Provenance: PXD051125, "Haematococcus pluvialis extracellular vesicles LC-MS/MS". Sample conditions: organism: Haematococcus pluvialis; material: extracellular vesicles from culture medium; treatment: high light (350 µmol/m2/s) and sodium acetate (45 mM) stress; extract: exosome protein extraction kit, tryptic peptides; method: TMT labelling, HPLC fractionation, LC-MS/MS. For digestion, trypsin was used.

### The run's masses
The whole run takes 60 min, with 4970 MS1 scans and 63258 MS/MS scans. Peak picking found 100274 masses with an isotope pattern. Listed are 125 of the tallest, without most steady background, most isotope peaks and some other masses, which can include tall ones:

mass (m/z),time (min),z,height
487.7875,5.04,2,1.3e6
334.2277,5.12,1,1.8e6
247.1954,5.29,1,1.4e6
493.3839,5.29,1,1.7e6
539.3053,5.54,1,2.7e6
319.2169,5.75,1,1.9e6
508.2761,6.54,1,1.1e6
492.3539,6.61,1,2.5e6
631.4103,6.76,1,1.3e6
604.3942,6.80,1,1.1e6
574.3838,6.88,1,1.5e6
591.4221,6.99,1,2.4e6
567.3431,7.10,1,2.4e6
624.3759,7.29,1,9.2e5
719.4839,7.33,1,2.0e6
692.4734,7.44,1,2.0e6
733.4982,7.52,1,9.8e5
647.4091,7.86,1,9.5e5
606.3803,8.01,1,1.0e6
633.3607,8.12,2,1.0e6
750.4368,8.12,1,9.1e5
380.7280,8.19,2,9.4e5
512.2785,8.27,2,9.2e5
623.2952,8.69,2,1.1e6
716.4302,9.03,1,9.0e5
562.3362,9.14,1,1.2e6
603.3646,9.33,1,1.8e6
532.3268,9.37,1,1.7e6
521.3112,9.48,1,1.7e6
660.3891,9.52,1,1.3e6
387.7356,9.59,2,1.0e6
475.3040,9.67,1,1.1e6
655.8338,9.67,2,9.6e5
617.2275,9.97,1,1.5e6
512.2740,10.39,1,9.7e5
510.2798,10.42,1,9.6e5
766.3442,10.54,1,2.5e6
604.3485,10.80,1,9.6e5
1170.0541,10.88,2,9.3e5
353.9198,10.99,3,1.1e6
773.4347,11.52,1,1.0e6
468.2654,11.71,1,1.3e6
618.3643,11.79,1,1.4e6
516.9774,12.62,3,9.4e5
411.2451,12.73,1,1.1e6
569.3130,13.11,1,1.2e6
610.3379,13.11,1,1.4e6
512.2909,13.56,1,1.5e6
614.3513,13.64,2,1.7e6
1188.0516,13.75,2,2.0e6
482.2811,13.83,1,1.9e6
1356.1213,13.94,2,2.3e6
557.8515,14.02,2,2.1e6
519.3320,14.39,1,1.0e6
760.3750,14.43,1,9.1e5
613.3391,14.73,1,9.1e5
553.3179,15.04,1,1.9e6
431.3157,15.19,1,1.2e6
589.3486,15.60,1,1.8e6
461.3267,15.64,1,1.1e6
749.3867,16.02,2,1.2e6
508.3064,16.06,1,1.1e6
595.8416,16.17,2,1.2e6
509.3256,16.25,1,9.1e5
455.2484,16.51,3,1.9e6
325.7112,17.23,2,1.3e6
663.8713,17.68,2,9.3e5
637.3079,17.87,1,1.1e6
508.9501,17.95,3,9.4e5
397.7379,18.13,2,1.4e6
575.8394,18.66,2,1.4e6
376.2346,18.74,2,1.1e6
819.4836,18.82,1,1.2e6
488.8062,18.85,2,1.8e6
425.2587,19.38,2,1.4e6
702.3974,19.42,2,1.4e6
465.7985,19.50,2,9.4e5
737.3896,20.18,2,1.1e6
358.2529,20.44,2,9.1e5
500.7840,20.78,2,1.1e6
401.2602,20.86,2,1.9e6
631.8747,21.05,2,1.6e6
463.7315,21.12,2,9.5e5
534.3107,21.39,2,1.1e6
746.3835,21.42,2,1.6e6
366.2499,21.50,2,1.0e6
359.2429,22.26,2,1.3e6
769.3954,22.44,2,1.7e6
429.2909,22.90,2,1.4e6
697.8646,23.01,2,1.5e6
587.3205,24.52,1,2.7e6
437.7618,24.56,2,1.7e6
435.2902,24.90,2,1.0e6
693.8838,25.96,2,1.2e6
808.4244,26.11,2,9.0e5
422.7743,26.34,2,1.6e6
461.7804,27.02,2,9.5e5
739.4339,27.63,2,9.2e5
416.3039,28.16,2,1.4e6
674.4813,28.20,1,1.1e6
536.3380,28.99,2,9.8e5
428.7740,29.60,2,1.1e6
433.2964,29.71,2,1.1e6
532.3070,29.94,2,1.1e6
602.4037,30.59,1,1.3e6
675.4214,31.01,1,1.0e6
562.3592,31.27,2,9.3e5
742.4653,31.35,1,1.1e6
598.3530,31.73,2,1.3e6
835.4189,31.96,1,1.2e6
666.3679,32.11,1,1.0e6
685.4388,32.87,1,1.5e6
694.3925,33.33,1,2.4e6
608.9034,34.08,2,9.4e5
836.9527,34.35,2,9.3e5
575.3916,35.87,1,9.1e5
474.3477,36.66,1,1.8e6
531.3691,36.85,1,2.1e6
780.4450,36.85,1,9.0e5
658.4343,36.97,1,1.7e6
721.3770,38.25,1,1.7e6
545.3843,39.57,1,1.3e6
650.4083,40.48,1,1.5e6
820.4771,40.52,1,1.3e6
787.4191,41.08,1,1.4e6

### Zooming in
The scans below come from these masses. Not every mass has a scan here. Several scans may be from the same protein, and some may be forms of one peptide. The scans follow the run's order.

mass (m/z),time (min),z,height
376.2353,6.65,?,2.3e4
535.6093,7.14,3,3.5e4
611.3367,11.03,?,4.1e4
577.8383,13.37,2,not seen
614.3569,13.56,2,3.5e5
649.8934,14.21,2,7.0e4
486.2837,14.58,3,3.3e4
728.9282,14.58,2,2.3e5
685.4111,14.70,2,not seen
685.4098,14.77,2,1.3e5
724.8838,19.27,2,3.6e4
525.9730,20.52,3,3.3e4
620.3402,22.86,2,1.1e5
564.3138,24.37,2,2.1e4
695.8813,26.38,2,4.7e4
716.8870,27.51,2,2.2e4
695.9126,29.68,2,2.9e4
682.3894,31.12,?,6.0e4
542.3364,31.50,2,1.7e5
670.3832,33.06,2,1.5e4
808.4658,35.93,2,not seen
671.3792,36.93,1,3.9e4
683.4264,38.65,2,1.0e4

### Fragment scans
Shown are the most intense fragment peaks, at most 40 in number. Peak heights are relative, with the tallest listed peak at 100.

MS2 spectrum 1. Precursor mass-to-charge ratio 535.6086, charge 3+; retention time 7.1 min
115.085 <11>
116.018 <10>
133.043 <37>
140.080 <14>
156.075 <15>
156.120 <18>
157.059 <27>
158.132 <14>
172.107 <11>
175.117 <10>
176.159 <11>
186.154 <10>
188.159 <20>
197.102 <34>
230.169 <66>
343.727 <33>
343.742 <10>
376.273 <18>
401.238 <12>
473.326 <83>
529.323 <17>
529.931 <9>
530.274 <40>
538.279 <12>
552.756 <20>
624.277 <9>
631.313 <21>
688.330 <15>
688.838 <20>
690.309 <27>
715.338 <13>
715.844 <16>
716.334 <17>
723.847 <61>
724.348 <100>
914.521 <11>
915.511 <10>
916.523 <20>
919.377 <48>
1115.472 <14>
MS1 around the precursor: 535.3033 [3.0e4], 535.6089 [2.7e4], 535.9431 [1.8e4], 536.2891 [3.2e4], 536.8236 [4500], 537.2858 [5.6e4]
Suggested sequence: (+229.16)-NGEC(+57.02)NDGRPK(+229.16), probability 99%
Protein: Methyltransf_21 domain-containing protein (HaLaN_28867, A0A6A0ABG4, Haematococcus lacustris)
Fragment ions: 376.27 y1; 473.33 y2; 343.73 y4^2; 915.51 y6; 538.28 y7^2; 631.31 y9^2; 401.24 b2; 530.27 b3; 690.31 b4; 919.38 b6; 1115.47 b8-NH3; 529.93 precursor-NH3^3; 133.04 C(cam) immonium; 230.17 tag ion

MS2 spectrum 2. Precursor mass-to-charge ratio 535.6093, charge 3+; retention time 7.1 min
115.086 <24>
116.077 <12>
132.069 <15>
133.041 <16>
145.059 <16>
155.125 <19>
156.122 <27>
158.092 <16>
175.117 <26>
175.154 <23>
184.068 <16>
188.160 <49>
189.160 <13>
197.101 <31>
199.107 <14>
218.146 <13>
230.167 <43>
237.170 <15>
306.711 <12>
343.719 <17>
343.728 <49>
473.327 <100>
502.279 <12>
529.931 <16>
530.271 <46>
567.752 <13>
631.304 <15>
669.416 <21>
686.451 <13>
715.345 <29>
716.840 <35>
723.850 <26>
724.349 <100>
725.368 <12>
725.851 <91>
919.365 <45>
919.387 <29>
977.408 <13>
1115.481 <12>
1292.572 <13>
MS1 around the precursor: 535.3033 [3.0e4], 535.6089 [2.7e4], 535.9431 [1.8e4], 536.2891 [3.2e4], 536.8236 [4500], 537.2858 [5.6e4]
The same precursor as scan 1 and at about the same time. Recurring here: scan 1's b3, b6, y2, y4^2 and y9^2.
Suggested sequence: (+229.16)-NGEC(+57.02)NDGRPK(+229.16), probability 90%
Protein: Methyltransf_21 domain-containing protein (HaLaN_28867, A0A6A0ABG4, Haematococcus lacustris)
Fragment ions: 473.33 y2; 237.17 y2^2; 686.45 y4; 343.73 y4^2; 631.30 y9^2; 530.27 b3; 919.39 b6; 669.42 y4-NH3; 1115.48 b8-NH3; 502.28 a3; 529.93 precursor-NH3^3; 133.04 C(cam) immonium

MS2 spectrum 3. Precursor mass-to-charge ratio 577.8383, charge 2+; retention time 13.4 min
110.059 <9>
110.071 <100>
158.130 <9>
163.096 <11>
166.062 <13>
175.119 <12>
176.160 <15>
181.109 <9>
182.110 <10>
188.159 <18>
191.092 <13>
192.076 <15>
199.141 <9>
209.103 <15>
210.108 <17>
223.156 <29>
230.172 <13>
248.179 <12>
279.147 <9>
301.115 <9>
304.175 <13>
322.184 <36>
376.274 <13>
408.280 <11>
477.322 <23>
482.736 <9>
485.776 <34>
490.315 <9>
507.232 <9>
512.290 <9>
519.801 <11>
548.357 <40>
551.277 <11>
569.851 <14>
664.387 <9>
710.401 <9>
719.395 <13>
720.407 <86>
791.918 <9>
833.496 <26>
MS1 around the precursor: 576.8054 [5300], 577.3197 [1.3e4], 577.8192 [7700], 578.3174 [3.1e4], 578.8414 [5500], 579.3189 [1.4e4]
Suggested sequence: IAHLGDATK(+229.16), probability 99%
Protein: Methyltransf_21 domain-containing protein (HaLaN_28867, A0A6A0ABG4, Haematococcus lacustris)
Fragment ions: 376.27 y1; 477.32 y2; 548.36 y3; 720.41 y5; 833.50 y6; 485.78 y7^2; 322.18 b3; 512.29 y8-H2O^2; 304.18 b3-H2O; 181.11 int. AH-CO; 209.10 int. AH; 110.07 H immonium

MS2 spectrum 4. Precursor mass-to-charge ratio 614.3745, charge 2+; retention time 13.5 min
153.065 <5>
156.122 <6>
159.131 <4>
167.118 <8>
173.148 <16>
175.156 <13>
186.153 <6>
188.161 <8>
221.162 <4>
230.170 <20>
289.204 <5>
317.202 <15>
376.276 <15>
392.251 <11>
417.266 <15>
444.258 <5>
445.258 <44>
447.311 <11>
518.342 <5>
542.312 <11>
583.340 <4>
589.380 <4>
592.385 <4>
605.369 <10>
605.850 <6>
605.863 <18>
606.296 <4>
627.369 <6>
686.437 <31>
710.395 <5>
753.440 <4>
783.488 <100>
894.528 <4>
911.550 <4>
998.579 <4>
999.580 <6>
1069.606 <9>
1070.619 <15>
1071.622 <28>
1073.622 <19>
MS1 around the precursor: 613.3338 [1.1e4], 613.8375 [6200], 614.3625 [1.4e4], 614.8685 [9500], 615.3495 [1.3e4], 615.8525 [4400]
Suggested sequence: (+229.16)-SQPPAAAK(+229.16), probability 99%
Protein: Ras-related protein RHN1 (HaLaN_15366, A0A699Z7E8, Haematococcus lacustris)
Fragment ions: 376.28 y1; 447.31 y2; 518.34 y3; 589.38 y4; 686.44 y5; 783.49 y6; 392.25 y6^2; 911.55 y7; 317.20 b1; 445.26 b2; 542.31 b3; 710.40 b5; 894.53 y7-NH3; 289.20 a1; 417.27 a2; 605.37 precursor-H2O^2; 605.86 precursor-NH3^2; 230.17 tag ion

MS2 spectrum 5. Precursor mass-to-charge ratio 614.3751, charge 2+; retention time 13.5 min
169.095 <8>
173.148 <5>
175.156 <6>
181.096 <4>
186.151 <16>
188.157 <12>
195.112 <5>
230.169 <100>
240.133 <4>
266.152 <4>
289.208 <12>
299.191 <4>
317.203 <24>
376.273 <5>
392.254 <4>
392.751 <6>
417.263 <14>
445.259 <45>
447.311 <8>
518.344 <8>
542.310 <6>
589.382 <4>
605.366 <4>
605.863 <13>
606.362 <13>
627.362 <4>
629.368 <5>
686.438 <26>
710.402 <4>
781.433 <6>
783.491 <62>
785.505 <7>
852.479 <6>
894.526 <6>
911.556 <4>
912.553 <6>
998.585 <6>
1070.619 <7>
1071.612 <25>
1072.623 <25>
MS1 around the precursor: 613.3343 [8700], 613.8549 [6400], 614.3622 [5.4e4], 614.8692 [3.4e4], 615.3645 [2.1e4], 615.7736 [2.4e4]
The same precursor as scan 4 and at about the same time. Shared peaks include scan 4's y1, y2, y3, y4, y5, y6, y6^2 and y7.
Suggested sequence: (+229.16)-SQPPAAAK(+229.16), probability 99%
Protein: Ras-related protein RHN1 (HaLaN_15366, A0A699Z7E8, Haematococcus lacustris)
Fragment ions: 376.27 y1; 447.31 y2; 518.34 y3; 589.38 y4; 686.44 y5; 783.49 y6; 392.25 y6^2; 911.56 y7; 317.20 b1; 445.26 b2; 542.31 b3; 710.40 b5; 781.43 b6; 852.48 b7; 894.53 y7-NH3; 289.21 a1; 417.26 a2; 605.37 precursor-H2O^2; 605.86 precursor-NH3^2; 169.10 int. PA; 195.11 int. PP; 240.13 int. PAA; 266.15 int. PPA; 230.17 tag ion; 606.36 precursor-NH3^2 M+1

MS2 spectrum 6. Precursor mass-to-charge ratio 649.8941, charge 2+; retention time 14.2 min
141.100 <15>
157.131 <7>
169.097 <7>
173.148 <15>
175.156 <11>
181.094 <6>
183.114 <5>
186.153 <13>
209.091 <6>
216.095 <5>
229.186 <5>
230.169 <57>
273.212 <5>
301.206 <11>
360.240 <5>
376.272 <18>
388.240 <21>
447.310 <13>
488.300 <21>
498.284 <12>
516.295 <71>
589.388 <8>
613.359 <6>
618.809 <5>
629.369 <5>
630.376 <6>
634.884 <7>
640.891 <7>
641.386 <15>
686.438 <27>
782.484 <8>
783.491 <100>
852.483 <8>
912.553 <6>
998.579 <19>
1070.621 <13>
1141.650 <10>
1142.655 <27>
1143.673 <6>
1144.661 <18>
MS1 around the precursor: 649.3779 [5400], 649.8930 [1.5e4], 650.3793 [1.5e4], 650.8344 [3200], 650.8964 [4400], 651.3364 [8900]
Against scan 5, this peptide measures about 71.04 Da heavier. Shared peaks include scan 5's y1, y2, y4, y5 and y6. Moved by the same mass: that scan's b1 to 388.24 (b2 here), b2 to 516.30 (b3 here), b3 to 613.36 (b4 here), b6 to 852.48 (b7 here).
Suggested sequence: (+229.16)-ASQPPAAAK(+229.16), probability 99%
Protein: Ras-related protein RHN1 (HaLaN_15366, A0A699Z7E8, Haematococcus lacustris)
Fragment ions: 376.27 y1; 447.31 y2; 589.39 y4; 686.44 y5; 783.49 y6; 998.58 y8; 301.21 b1; 388.24 b2; 516.30 b3; 613.36 b4; 852.48 b7; 498.28 b3-H2O; 273.21 a1; 360.24 a2; 488.30 a3; 640.89 precursor-H2O^2; 641.39 precursor-NH3^2; 141.10 int. PA-CO; 169.10 int. PA; 230.17 tag ion

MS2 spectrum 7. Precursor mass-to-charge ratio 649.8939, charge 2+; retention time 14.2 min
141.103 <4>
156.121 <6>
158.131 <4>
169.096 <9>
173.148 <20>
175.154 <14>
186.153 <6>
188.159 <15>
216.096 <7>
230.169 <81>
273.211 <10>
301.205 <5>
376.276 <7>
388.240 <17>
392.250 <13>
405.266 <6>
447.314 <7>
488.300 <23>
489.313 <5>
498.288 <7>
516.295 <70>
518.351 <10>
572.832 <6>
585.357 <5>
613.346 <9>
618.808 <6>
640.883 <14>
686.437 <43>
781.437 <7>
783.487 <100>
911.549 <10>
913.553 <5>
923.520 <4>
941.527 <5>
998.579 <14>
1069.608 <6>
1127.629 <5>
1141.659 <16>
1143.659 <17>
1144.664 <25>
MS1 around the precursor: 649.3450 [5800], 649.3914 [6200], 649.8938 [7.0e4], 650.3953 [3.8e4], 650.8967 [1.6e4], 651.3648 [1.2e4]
Same precursor as scan 6 and at about the same time. Recurring here: that scan's b2, b3, b4, y1, y2, y5, y6 and y8.
Suggested sequence: (+229.16)-ASQPPAAAK(+229.16), probability 99%
Protein: Ras-related protein RHN1 (HaLaN_15366, A0A699Z7E8, Haematococcus lacustris)
Fragment ions: 376.28 y1; 447.31 y2; 518.35 y3; 686.44 y5; 783.49 y6; 392.25 y6^2; 911.55 y7; 998.58 y8; 301.21 b1; 388.24 b2; 516.30 b3; 613.35 b4; 781.44 b6; 923.52 b8; 498.29 b3-H2O; 273.21 a1; 488.30 a3; 585.36 a4; 640.88 precursor-H2O^2; 141.10 int. PA-CO; 169.10 int. PA; 216.10 int. SQ; 230.17 tag ion

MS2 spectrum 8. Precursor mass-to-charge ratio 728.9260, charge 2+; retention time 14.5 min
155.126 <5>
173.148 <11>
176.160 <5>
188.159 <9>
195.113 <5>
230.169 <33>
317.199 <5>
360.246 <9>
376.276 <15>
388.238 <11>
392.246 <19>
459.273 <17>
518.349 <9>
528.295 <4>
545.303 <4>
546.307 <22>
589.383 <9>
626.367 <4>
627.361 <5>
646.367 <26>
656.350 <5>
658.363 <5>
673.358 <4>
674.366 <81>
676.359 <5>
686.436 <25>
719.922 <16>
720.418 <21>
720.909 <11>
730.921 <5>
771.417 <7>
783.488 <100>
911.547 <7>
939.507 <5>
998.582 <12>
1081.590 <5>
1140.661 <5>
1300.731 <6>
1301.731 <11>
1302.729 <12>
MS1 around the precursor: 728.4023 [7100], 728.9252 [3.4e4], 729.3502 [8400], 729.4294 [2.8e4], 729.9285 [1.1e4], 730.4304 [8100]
Against scan 6, this peptide measures about 158.06 Da heavier. Shared peaks include that scan's y1, y4, y5, y6 and y8. Moved by the same mass: scan 6's b1 to 459.27 (b3 here), b2 to 546.31 (b4 here), b3 to 674.37 (b5 here), b4 to 771.42 (b6 here).
Suggested sequence: (+229.16)-SAASQPPAAAK(+229.16), probability 99%
Protein: Ras-related protein RHN1 (HaLaN_15366, A0A699Z7E8, Haematococcus lacustris)
Fragment ions: 376.28 y1; 518.35 y3; 589.38 y4; 686.44 y5; 783.49 y6; 392.25 y6^2; 911.55 y7; 998.58 y8; 1140.66 y10; 317.20 b1; 388.24 b2; 459.27 b3; 546.31 b4; 674.37 b5; 771.42 b6; 939.51 b8; 1081.59 b10; 528.30 b4-H2O; 656.35 b5-H2O; 360.25 a2; 646.37 a5; 719.92 precursor-H2O^2; 720.42 precursor-NH3^2; 195.11 int. PP; 230.17 tag ion

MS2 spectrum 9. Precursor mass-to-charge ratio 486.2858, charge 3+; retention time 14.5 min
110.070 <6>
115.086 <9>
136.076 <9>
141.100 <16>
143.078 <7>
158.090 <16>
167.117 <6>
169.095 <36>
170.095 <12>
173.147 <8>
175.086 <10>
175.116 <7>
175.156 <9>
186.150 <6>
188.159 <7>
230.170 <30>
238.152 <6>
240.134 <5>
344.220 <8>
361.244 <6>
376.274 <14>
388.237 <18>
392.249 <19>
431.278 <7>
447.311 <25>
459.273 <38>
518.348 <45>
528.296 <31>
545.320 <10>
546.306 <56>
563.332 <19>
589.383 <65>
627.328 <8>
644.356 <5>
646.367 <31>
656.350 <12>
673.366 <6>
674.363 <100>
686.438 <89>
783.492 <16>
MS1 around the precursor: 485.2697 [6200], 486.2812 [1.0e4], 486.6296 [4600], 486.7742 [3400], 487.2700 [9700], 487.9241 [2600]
The same neutral mass as scan 8, in a different charge state and at about the same time. Recurring here: scan 8's b4, b5, y1, y3, y4, y5, y6 and y6^2.
Suggested sequence: (+229.16)-SAASQPPAAAK(+229.16), probability 99%
Protein: Ras-related protein RHN1 (HaLaN_15366, A0A699Z7E8, Haematococcus lacustris)
Fragment ions: 376.27 y1; 447.31 y2; 518.35 y3; 589.38 y4; 686.44 y5; 783.49 y6; 392.25 y6^2; 388.24 b2; 459.27 b3; 546.31 b4; 674.36 b5; 528.30 b4-H2O; 656.35 b5-H2O; 431.28 a3; 646.37 a5; 141.10 int. PA-CO; 169.10 int. PA; 240.13 int. PAA; 230.17 tag ion

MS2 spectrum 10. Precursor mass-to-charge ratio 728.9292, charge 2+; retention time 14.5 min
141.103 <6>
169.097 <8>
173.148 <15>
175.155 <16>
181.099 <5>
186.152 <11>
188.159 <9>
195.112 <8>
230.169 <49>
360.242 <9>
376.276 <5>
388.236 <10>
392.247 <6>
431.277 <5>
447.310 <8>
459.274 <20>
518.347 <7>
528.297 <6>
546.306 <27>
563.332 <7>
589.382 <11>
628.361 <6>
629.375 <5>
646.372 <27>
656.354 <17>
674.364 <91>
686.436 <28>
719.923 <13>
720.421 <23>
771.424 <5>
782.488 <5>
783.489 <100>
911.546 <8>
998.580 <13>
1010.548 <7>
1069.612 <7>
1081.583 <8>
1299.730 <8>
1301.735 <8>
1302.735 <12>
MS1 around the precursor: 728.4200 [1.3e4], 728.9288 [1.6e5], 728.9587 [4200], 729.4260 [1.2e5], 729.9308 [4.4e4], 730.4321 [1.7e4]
The same precursor as scan 8 and at about the same time. Recurring here: that scan's y1, y3, y4, y5, y6, y6^2, y7 and y8.
Suggested sequence: (+229.16)-SAASQPPAAAK(+229.16), probability 99%
Protein: Ras-related protein RHN1 (HaLaN_15366, A0A699Z7E8, Haematococcus lacustris)
Fragment ions: 376.28 y1; 447.31 y2; 518.35 y3; 589.38 y4; 686.44 y5; 783.49 y6; 392.25 y6^2; 911.55 y7; 998.58 y8; 1069.61 y9; 388.24 b2; 459.27 b3; 546.31 b4; 674.36 b5; 771.42 b6; 1010.55 b9; 1081.58 b10; 528.30 b4-H2O; 656.35 b5-H2O; 360.24 a2; 431.28 a3; 646.37 a5; 719.92 precursor-H2O^2; 720.42 precursor-NH3^2; 169.10 int. PA; 195.11 int. PP; 230.17 tag ion

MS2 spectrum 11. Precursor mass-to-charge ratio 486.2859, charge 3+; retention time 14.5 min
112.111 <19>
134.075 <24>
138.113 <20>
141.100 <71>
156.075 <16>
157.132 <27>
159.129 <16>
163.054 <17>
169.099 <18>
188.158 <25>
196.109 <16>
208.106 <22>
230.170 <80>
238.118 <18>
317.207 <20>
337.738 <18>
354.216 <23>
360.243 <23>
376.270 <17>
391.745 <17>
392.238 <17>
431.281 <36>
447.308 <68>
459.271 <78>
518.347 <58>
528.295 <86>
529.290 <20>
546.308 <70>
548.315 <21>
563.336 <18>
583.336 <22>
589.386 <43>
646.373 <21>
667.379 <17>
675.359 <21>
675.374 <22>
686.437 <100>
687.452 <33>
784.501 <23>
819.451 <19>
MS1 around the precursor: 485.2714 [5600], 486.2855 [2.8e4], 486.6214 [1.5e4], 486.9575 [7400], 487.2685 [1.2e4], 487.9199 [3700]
Same precursor as scan 9 and at about the same time. Recurring here: scan 9's b3, b4, y1, y2, y3, y4 and y5.
Suggested sequence: (+229.16)-SAASQPPAAAK(+229.16), probability 99%
Protein: Ras-related protein RHN1 (HaLaN_15366, A0A699Z7E8, Haematococcus lacustris)
Fragment ions: 376.27 y1; 447.31 y2; 518.35 y3; 589.39 y4; 686.44 y5; 317.21 b1; 459.27 b3; 546.31 b4; 528.30 b4-H2O; 360.24 a2; 431.28 a3; 230.17 tag ion

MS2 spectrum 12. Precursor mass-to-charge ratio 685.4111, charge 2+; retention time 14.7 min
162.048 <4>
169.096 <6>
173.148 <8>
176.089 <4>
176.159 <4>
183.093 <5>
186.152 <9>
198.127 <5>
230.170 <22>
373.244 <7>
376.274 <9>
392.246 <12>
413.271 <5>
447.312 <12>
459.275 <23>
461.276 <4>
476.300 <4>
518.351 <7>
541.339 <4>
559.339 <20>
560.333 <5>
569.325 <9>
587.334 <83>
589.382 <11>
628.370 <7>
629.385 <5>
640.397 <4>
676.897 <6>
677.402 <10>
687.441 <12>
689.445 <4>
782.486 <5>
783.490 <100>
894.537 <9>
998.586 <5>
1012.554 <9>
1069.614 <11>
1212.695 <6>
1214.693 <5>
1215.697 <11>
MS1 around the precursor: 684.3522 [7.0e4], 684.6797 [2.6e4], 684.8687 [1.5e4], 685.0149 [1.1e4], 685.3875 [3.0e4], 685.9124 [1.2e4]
Against scan 6, this peptide measures about 71.03 Da heavier. The peaks in common include scan 6's y1, y2, y4, y6 and y8. Moved by the same mass: that scan's b2 to 459.28 (b3 here), b3 to 587.33 (b4 here).
Suggested sequence: (+229.16)-AASQPPAAAK(+229.16), probability 99%
Protein: Ras-related protein RHN1 (HaLaN_15366, A0A699Z7E8, Haematococcus lacustris)
Fragment ions: 376.27 y1; 447.31 y2; 518.35 y3; 589.38 y4; 783.49 y6; 392.25 y6^2; 998.59 y8; 1069.61 y9; 459.28 b3; 587.33 b4; 569.33 b4-H2O; 559.34 a4; 676.90 precursor-NH3^2; 169.10 int. PA; 230.17 tag ion

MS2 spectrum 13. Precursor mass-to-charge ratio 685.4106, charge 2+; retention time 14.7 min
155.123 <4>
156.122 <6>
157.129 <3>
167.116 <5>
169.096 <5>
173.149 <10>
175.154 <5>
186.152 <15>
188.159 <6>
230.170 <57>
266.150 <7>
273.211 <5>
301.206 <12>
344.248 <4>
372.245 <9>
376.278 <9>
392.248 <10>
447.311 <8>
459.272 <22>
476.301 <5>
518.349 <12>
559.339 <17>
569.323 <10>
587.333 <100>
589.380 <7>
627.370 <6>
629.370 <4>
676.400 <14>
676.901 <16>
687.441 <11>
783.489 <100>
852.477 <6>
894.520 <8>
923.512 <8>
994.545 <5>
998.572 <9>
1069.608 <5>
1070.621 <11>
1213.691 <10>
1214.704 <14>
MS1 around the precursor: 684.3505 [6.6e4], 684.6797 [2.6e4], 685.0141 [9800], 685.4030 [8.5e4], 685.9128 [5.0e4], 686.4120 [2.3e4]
The same precursor as scan 12 and at about the same time. The peaks in common include scan 12's y1, y2, y3, y4, y6, y6^2, y8 and y9.
Suggested sequence: (+229.16)-AASQPPAAAK(+229.16), probability 99%
Protein: Ras-related protein RHN1 (HaLaN_15366, A0A699Z7E8, Haematococcus lacustris)
Fragment ions: 376.28 y1; 447.31 y2; 518.35 y3; 589.38 y4; 783.49 y6; 392.25 y6^2; 998.57 y8; 1069.61 y9; 301.21 b1; 372.25 b2; 459.27 b3; 587.33 b4; 852.48 b7; 923.51 b8; 994.55 b9; 894.52 y7-NH3; 569.32 b4-H2O; 273.21 a1; 344.25 a2; 559.34 a4; 676.40 precursor-H2O^2; 676.90 precursor-NH3^2; 169.10 int. PA; 266.15 int. PPA; 230.17 tag ion

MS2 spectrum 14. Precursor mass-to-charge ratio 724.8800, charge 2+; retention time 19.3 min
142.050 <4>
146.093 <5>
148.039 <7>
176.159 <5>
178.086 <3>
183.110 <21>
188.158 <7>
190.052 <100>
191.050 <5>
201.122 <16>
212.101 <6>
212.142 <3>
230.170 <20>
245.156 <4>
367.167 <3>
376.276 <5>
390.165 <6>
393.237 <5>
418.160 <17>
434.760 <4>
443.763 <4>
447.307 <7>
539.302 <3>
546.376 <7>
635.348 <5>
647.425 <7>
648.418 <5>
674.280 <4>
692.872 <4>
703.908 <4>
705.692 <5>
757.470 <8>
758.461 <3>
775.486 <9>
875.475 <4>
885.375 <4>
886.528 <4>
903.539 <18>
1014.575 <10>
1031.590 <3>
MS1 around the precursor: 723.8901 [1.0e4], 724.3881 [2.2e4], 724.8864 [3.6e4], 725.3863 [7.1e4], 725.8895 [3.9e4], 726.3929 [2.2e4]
Suggested sequence: (+42.01)-M(+15.99)EVQQQTVAK(+229.16), probability 99%
Protein: Ras-related protein RHN1 (HaLaN_15366, A0A699Z7E8, Haematococcus lacustris)
Fragment ions: 376.28 y1; 447.31 y2; 546.38 y3; 647.43 y4; 775.49 y5; 903.54 y6; 1031.59 y7; 190.05 b1; 418.16 b3; 674.28 b5; 757.47 y5-H2O; 758.46 y5-NH3; 886.53 y6-NH3; 443.76 y6-NH3^2; 1014.58 y7-NH3; 885.38 b7-H2O; 390.17 a3; 183.11 int. TV-H2O; 201.12 int. TV; 230.17 tag ion

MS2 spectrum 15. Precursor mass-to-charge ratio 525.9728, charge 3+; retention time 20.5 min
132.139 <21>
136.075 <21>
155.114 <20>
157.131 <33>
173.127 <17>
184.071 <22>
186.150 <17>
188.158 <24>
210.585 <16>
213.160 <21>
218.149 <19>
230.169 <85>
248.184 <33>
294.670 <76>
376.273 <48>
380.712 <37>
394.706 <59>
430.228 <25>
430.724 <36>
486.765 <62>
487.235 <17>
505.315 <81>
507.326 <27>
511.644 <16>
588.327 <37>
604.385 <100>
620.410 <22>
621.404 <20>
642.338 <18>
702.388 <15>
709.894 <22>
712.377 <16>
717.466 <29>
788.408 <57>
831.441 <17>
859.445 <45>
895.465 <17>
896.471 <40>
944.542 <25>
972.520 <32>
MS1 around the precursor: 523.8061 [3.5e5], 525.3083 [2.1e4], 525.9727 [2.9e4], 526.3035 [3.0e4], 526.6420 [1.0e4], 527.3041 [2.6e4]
Suggested sequence: (+229.16)-RSDAEAIVEK(+229.16), probability 99%
Protein: 22 kDa translocon at the inner membrane of chloroplasts (HaLaN_22729, A0A699ZRB0, Haematococcus lacustris)
Fragment ions: 376.27 y1; 505.32 y2; 604.39 y3; 717.47 y4; 588.33 b3; 294.67 b3^2; 788.41 b5; 394.71 b5^2; 859.45 b6; 430.23 b6^2; 972.52 b7; 486.77 b7^2; 642.34 b4-NH3; 213.16 int. IV; 230.17 tag ion

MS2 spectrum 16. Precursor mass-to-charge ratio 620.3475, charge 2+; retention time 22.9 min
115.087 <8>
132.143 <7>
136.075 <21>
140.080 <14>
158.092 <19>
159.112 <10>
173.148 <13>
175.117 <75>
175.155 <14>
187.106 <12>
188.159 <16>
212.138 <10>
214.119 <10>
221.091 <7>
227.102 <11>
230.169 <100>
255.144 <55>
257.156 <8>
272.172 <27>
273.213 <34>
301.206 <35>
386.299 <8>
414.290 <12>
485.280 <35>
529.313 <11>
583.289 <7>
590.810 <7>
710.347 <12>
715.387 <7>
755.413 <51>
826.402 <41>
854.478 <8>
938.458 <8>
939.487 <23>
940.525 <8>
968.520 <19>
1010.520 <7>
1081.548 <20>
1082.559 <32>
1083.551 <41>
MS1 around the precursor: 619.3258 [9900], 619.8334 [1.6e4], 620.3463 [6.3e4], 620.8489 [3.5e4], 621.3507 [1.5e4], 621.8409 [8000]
Suggested sequence: (+229.16)-ALPEDVNPR, probability 99%
Protein: Methyltransf_21 domain-containing protein (HaLaN_28867, A0A6A0ABG4, Haematococcus lacustris)
Fragment ions: 175.12 y1; 272.17 y2; 485.28 y4; 826.40 y7; 939.49 y8; 301.21 b1; 414.29 b2; 755.41 b5; 854.48 b6; 968.52 b7; 158.09 y1-NH3; 255.14 y2-NH3; 273.21 a1; 386.30 a2; 940.53 a7; 214.12 int. VN; 227.10 int. PE; 230.17 tag ion

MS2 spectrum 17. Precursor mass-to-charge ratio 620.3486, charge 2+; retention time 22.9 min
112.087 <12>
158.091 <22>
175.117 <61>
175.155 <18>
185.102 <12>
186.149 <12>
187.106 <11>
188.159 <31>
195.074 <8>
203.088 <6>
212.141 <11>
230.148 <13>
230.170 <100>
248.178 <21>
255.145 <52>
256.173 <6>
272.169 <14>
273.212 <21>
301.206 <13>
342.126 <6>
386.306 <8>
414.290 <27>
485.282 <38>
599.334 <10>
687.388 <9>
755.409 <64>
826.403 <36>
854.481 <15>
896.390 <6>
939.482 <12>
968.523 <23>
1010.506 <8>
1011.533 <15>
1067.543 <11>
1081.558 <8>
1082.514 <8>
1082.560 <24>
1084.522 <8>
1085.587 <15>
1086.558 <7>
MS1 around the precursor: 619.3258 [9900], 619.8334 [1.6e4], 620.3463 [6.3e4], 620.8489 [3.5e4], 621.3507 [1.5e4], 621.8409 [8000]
Same precursor as scan 16 and at about the same time. The peaks in common include scan 16's b5, b6, b7, y1, y2, y4, y7 and y8.
Suggested sequence: (+229.16)-ALPEDVNPR, probability 99%
Protein: Methyltransf_21 domain-containing protein (HaLaN_28867, A0A6A0ABG4, Haematococcus lacustris)
Fragment ions: 175.12 y1; 272.17 y2; 485.28 y4; 826.40 y7; 939.48 y8; 301.21 b1; 414.29 b2; 755.41 b5; 854.48 b6; 968.52 b7; 158.09 y1-NH3; 255.15 y2-NH3; 273.21 a1; 342.13 int. PED; 112.09 R-NH3 immonium; 230.17 tag ion

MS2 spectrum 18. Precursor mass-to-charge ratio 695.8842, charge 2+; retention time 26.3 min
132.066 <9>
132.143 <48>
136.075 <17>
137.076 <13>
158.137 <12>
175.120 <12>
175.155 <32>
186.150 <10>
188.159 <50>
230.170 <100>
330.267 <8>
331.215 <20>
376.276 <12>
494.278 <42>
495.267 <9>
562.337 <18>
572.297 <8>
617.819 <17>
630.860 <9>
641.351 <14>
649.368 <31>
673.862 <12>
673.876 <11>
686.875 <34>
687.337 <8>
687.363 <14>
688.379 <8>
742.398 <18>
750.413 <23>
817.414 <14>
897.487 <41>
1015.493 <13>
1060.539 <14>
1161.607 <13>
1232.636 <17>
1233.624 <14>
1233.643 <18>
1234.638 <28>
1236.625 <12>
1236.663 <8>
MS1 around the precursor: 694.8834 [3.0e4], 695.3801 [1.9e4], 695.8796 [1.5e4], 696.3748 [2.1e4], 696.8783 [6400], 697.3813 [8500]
Suggested sequence: (+229.16)-TYFTSGEK(+229.16), probability 99%
Protein: Obg-like ATPase 1 (HaLaN_05668, A0A699YRK9, Haematococcus lacustris)
Fragment ions: 376.28 y1; 562.34 y3; 649.37 y4; 750.41 y5; 897.49 y6; 1060.54 y7; 331.22 b1; 494.28 b2; 641.35 b3; 742.40 b4; 1015.49 b7; 686.88 precursor-H2O^2; 687.36 precursor-NH3^2; 136.08 Y immonium; 230.17 tag ion

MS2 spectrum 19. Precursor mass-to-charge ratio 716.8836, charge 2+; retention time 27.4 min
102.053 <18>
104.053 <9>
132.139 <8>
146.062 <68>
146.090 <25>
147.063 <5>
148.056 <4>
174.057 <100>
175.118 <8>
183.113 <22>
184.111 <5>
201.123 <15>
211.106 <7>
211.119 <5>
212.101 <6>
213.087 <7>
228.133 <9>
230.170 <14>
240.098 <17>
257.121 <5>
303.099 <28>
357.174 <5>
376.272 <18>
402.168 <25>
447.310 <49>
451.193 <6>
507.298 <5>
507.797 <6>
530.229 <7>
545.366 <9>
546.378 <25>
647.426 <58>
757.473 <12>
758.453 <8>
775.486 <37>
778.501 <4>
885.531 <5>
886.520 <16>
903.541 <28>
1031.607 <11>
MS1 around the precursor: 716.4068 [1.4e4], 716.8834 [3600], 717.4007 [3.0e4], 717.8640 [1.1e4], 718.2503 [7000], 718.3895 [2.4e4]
Compared with scan 14, the neutral mass is about 15.99 Da lighter. The peaks in common include that scan's y1, y2, y3, y4, y5, y6 and y7. Moved by the same mass: that scan's b1 to 174.06, b3 to 402.17.
Suggested sequence: (+42.01)-MEVQQQTVAK(+229.16), probability 99%
Protein: Ras-related protein RHN1 (HaLaN_15366, A0A699Z7E8, Haematococcus lacustris)
Fragment ions: 376.27 y1; 447.31 y2; 546.38 y3; 647.43 y4; 775.49 y5; 903.54 y6; 1031.61 y7; 174.06 b1; 303.10 b2; 402.17 b3; 530.23 b4; 757.47 y5-H2O; 758.45 y5-NH3; 885.53 y6-H2O; 886.52 y6-NH3; 507.30 y7-H2O^2; 146.06 a1; 183.11 int. TV-H2O; 201.12 int. TV; 228.13 int. VQ; 257.12 int. QQ; 357.17 int. EVQ; 102.05 E immonium; 104.05 M immonium; 230.17 tag ion; 507.80 y7-H2O^2 M+1

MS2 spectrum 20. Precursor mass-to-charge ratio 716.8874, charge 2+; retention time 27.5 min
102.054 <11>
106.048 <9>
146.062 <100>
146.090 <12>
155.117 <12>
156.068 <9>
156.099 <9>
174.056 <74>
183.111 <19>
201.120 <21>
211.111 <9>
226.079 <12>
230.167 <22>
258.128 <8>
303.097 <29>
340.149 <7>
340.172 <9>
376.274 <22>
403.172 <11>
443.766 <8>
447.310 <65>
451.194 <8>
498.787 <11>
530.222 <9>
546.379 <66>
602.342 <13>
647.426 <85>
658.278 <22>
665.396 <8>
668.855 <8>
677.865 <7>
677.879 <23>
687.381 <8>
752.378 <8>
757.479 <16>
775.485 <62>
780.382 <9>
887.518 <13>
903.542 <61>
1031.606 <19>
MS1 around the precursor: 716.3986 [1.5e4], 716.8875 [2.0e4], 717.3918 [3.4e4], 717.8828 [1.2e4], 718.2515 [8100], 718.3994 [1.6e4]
Same precursor as scan 19 and at about the same time. Shared peaks include scan 19's b4, y1, y2, y3, y4, y5, y6 and y7.
Suggested sequence: (+42.01)-MEVQQQTVAK(+229.16), probability 99%
Protein: Ras-related protein RHN1 (HaLaN_15366, A0A699Z7E8, Haematococcus lacustris)
Fragment ions: 376.27 y1; 447.31 y2; 546.38 y3; 647.43 y4; 775.49 y5; 903.54 y6; 1031.61 y7; 174.06 b1; 303.10 b2; 530.22 b4; 658.28 b5; 757.48 y5-H2O; 443.77 y6-NH3^2; 146.06 a1; 183.11 int. TV-H2O; 201.12 int. TV; 102.05 E immonium; 230.17 tag ion

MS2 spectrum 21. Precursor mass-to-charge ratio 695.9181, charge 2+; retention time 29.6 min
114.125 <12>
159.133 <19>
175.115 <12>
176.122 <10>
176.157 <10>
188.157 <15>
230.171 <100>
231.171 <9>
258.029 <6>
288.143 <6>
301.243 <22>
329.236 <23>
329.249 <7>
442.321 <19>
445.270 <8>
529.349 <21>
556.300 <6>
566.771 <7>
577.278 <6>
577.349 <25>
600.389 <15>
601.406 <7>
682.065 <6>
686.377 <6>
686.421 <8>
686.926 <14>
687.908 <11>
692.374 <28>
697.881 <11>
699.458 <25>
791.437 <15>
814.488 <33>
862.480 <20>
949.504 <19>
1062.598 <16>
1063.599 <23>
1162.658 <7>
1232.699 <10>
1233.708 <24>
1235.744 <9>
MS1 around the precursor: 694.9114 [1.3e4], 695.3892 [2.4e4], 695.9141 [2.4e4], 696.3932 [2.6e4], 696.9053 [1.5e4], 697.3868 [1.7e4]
Suggested sequence: (+229.16)-VLSAVDSNK(+229.16), probability 99%
Protein: NAD(P)-bd_dom domain-containing protein (HaLaN_04373, A0A699YJ41, Haematococcus lacustris)
Fragment ions: 577.35 y3; 692.37 y4; 791.44 y5; 862.48 y6; 949.50 y7; 1062.60 y8; 329.24 b1; 442.32 b2; 529.35 b3; 600.39 b4; 699.46 b5; 814.49 b6; 301.24 a1; 230.17 tag ion

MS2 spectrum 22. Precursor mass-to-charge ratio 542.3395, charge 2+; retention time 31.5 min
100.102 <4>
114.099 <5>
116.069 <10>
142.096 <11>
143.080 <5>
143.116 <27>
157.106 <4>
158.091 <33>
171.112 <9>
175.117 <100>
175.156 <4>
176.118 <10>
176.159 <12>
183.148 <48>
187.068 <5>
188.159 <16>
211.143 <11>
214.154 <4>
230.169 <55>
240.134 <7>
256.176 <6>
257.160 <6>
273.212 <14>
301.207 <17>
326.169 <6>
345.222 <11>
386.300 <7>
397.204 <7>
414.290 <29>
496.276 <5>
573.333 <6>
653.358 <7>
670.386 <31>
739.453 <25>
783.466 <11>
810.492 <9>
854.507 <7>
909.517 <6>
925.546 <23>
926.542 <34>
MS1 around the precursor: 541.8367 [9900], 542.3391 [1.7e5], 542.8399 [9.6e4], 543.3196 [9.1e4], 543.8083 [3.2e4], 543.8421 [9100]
Suggested sequence: (+229.16)-AIPIDAVR, probability 99%
Protein: PDZ domain-containing protein (HaLaN_10767, A0A699Z5Q6, Haematococcus lacustris)
Fragment ions: 175.12 y1; 345.22 y3; 573.33 y5; 670.39 y6; 783.47 y7; 301.21 b1; 414.29 b2; 739.45 b5; 810.49 b6; 157.11 y1-H2O; 158.09 y1-NH3; 256.18 y2-H2O; 257.16 y2-NH3; 653.36 y6-NH3; 273.21 a1; 386.30 a2; 143.12 int. AV-CO; 171.11 int. AV; 183.15 int. IP-CO; 211.14 int. IP; 326.17 int. PID; 397.20 int. PIDA; 496.28 int. PIDAV; 230.17 tag ion

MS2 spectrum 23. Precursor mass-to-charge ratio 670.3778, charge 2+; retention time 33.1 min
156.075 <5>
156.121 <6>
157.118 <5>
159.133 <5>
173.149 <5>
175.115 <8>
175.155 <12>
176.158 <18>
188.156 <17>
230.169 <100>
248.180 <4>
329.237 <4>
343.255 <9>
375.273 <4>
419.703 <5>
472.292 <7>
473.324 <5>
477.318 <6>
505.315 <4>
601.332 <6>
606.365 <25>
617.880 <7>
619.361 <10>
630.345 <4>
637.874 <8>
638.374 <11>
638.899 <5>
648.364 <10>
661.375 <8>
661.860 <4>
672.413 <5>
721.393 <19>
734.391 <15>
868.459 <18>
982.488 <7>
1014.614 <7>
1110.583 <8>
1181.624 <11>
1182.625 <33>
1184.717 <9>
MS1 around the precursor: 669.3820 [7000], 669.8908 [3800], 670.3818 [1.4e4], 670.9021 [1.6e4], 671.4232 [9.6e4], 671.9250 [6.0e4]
Suggested sequence: (+229.16)-LEFDETK(+229.16), probability 98%
Protein: Ribosome biogenesis regulatory protein (HaLaN_04757, A0A699Z2E4, Haematococcus lacustris)
Fragment ions: 477.32 y2; 606.37 y3; 721.39 y4; 868.46 y5; 343.26 b1; 472.29 b2; 619.36 b3; 734.39 b4; 661.38 precursor-H2O^2; 661.86 precursor-NH3^2; 230.17 tag ion

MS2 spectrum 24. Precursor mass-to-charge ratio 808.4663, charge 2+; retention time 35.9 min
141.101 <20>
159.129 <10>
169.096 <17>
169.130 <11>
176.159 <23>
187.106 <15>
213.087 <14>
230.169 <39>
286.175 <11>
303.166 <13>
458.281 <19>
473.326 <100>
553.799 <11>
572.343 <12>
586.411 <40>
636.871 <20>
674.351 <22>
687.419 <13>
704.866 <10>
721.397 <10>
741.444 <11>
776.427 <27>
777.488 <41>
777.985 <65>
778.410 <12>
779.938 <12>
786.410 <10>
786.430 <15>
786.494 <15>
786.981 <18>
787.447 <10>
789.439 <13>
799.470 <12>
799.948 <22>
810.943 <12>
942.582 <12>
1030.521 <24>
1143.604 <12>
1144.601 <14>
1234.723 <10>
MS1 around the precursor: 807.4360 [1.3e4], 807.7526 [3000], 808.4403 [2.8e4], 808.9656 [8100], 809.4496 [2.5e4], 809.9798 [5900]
Suggested sequence: (+229.16)-VESELNELPK(+229.16), probability 99%
Protein: Obg-like ATPase 1 (HaLaN_05668, A0A699YRK9, Haematococcus lacustris)
Fragment ions: 473.33 y2; 586.41 y3; 942.58 y6; 458.28 b2; 674.35 b4; 787.45 b5; 1030.52 b7; 1143.60 b8; 799.47 precursor-H2O^2; 799.95 precursor-NH3^2; 230.17 tag ion; 1144.60 b8 M+1

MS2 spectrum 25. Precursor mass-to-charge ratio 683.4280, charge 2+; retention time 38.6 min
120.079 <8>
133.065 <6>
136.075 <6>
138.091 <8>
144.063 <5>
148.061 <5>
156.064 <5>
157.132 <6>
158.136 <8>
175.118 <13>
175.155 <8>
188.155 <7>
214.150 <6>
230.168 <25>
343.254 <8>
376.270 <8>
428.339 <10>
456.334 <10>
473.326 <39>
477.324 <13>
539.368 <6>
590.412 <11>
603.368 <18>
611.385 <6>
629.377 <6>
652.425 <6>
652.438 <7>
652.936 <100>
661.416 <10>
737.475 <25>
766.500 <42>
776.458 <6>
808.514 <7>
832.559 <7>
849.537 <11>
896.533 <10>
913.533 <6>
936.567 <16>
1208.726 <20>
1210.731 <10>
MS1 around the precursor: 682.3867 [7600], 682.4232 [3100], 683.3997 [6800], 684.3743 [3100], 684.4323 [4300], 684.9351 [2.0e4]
Suggested sequence: (+229.16)-TVGAAFLTK(+229.16), probability 99%
Protein: Ras-related protein RHN1 (HaLaN_15366, A0A699Z7E8, Haematococcus lacustris)
Fragment ions: 376.27 y1; 477.32 y2; 590.41 y3; 737.48 y4; 808.51 y5; 936.57 y7; 629.38 b5; 776.46 b6; 120.08 F immonium; 230.17 tag ion

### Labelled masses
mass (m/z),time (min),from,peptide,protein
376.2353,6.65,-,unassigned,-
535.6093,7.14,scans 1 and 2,(+229.16)-NGEC(+57.02)NDGRPK(+229.16),Methyltransf_21 domain-containing protein (A0A6A0ABG4)
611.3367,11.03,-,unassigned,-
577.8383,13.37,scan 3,IAHLGDATK(+229.16),Methyltransf_21 domain-containing protein (A0A6A0ABG4)
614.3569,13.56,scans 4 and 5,(+229.16)-SQPPAAAK(+229.16),Ras-related protein RHN1 (A0A699Z7E8)
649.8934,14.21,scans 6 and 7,(+229.16)-ASQPPAAAK(+229.16),Ras-related protein RHN1 (A0A699Z7E8)
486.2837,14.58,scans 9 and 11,(+229.16)-SAASQPPAAAK(+229.16),Ras-related protein RHN1 (A0A699Z7E8)
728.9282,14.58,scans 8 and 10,(+229.16)-SAASQPPAAAK(+229.16),Ras-related protein RHN1 (A0A699Z7E8)
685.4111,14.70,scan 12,(+229.16)-AASQPPAAAK(+229.16),Ras-related protein RHN1 (A0A699Z7E8)
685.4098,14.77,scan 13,(+229.16)-AASQPPAAAK(+229.16),Ras-related protein RHN1 (A0A699Z7E8)
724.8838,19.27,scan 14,(+42.01)-M(+15.99)EVQQQTVAK(+229.16),Ras-related protein RHN1 (A0A699Z7E8)
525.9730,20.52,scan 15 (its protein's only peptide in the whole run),(+229.16)-RSDAEAIVEK(+229.16),22 kDa translocon at the inner membrane of chloroplasts (A0A699ZRB0) (rests on one peptide)
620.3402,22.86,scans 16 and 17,(+229.16)-ALPEDVNPR,Methyltransf_21 domain-containing protein (A0A6A0ABG4)
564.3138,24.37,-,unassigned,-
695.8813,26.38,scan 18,(+229.16)-TYFTSGEK(+229.16),Obg-like ATPase 1 (A0A699YRK9)
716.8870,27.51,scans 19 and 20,(+42.01)-MEVQQQTVAK(+229.16),Ras-related protein RHN1 (A0A699Z7E8)
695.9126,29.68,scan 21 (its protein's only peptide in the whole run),(+229.16)-VLSAVDSNK(+229.16),NAD(P)-bd_dom domain-containing protein (A0A699YJ41) (rests on one peptide)
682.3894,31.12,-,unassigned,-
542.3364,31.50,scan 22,(+229.16)-AIPIDAVR,PDZ domain-containing protein (A0A699Z5Q6)
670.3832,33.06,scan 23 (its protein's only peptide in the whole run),(+229.16)-LEFDETK(+229.16),Ribosome biogenesis regulatory protein (A0A699Z2E4) (rests on one peptide)
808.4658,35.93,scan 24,(+229.16)-VESELNELPK(+229.16),Obg-like ATPase 1 (A0A699YRK9)
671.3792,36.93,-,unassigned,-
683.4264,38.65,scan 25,(+229.16)-TVGAAFLTK(+229.16),Ras-related protein RHN1 (A0A699Z7E8)

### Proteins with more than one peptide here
- Scans 1, 2, 3, 16 and 17: 3 peptides of Methyltransf_21 domain-containing protein (HaLaN_28867, A0A6A0ABG4, Haematococcus lacustris). These scans cover residues 12-21, 310-318 and 371-379 of its 418 residues.
- Scans 4, 5, 6, 7, 8, 9, 10, 11, 12, 13, 14, 19, 20 and 25: 6 peptides of Ras-related protein RHN1 (HaLaN_15366, A0A699Z7E8, Haematococcus lacustris). These scans cover residues 1-10, 27-35 and 177-187 of its 292 residues.
- Scans 18 and 24: 2 peptides of Obg-like ATPase 1 (HaLaN_05668, A0A699YRK9, Haematococcus lacustris). These scans cover residues 43-52 and 84-91 of its 166 residues.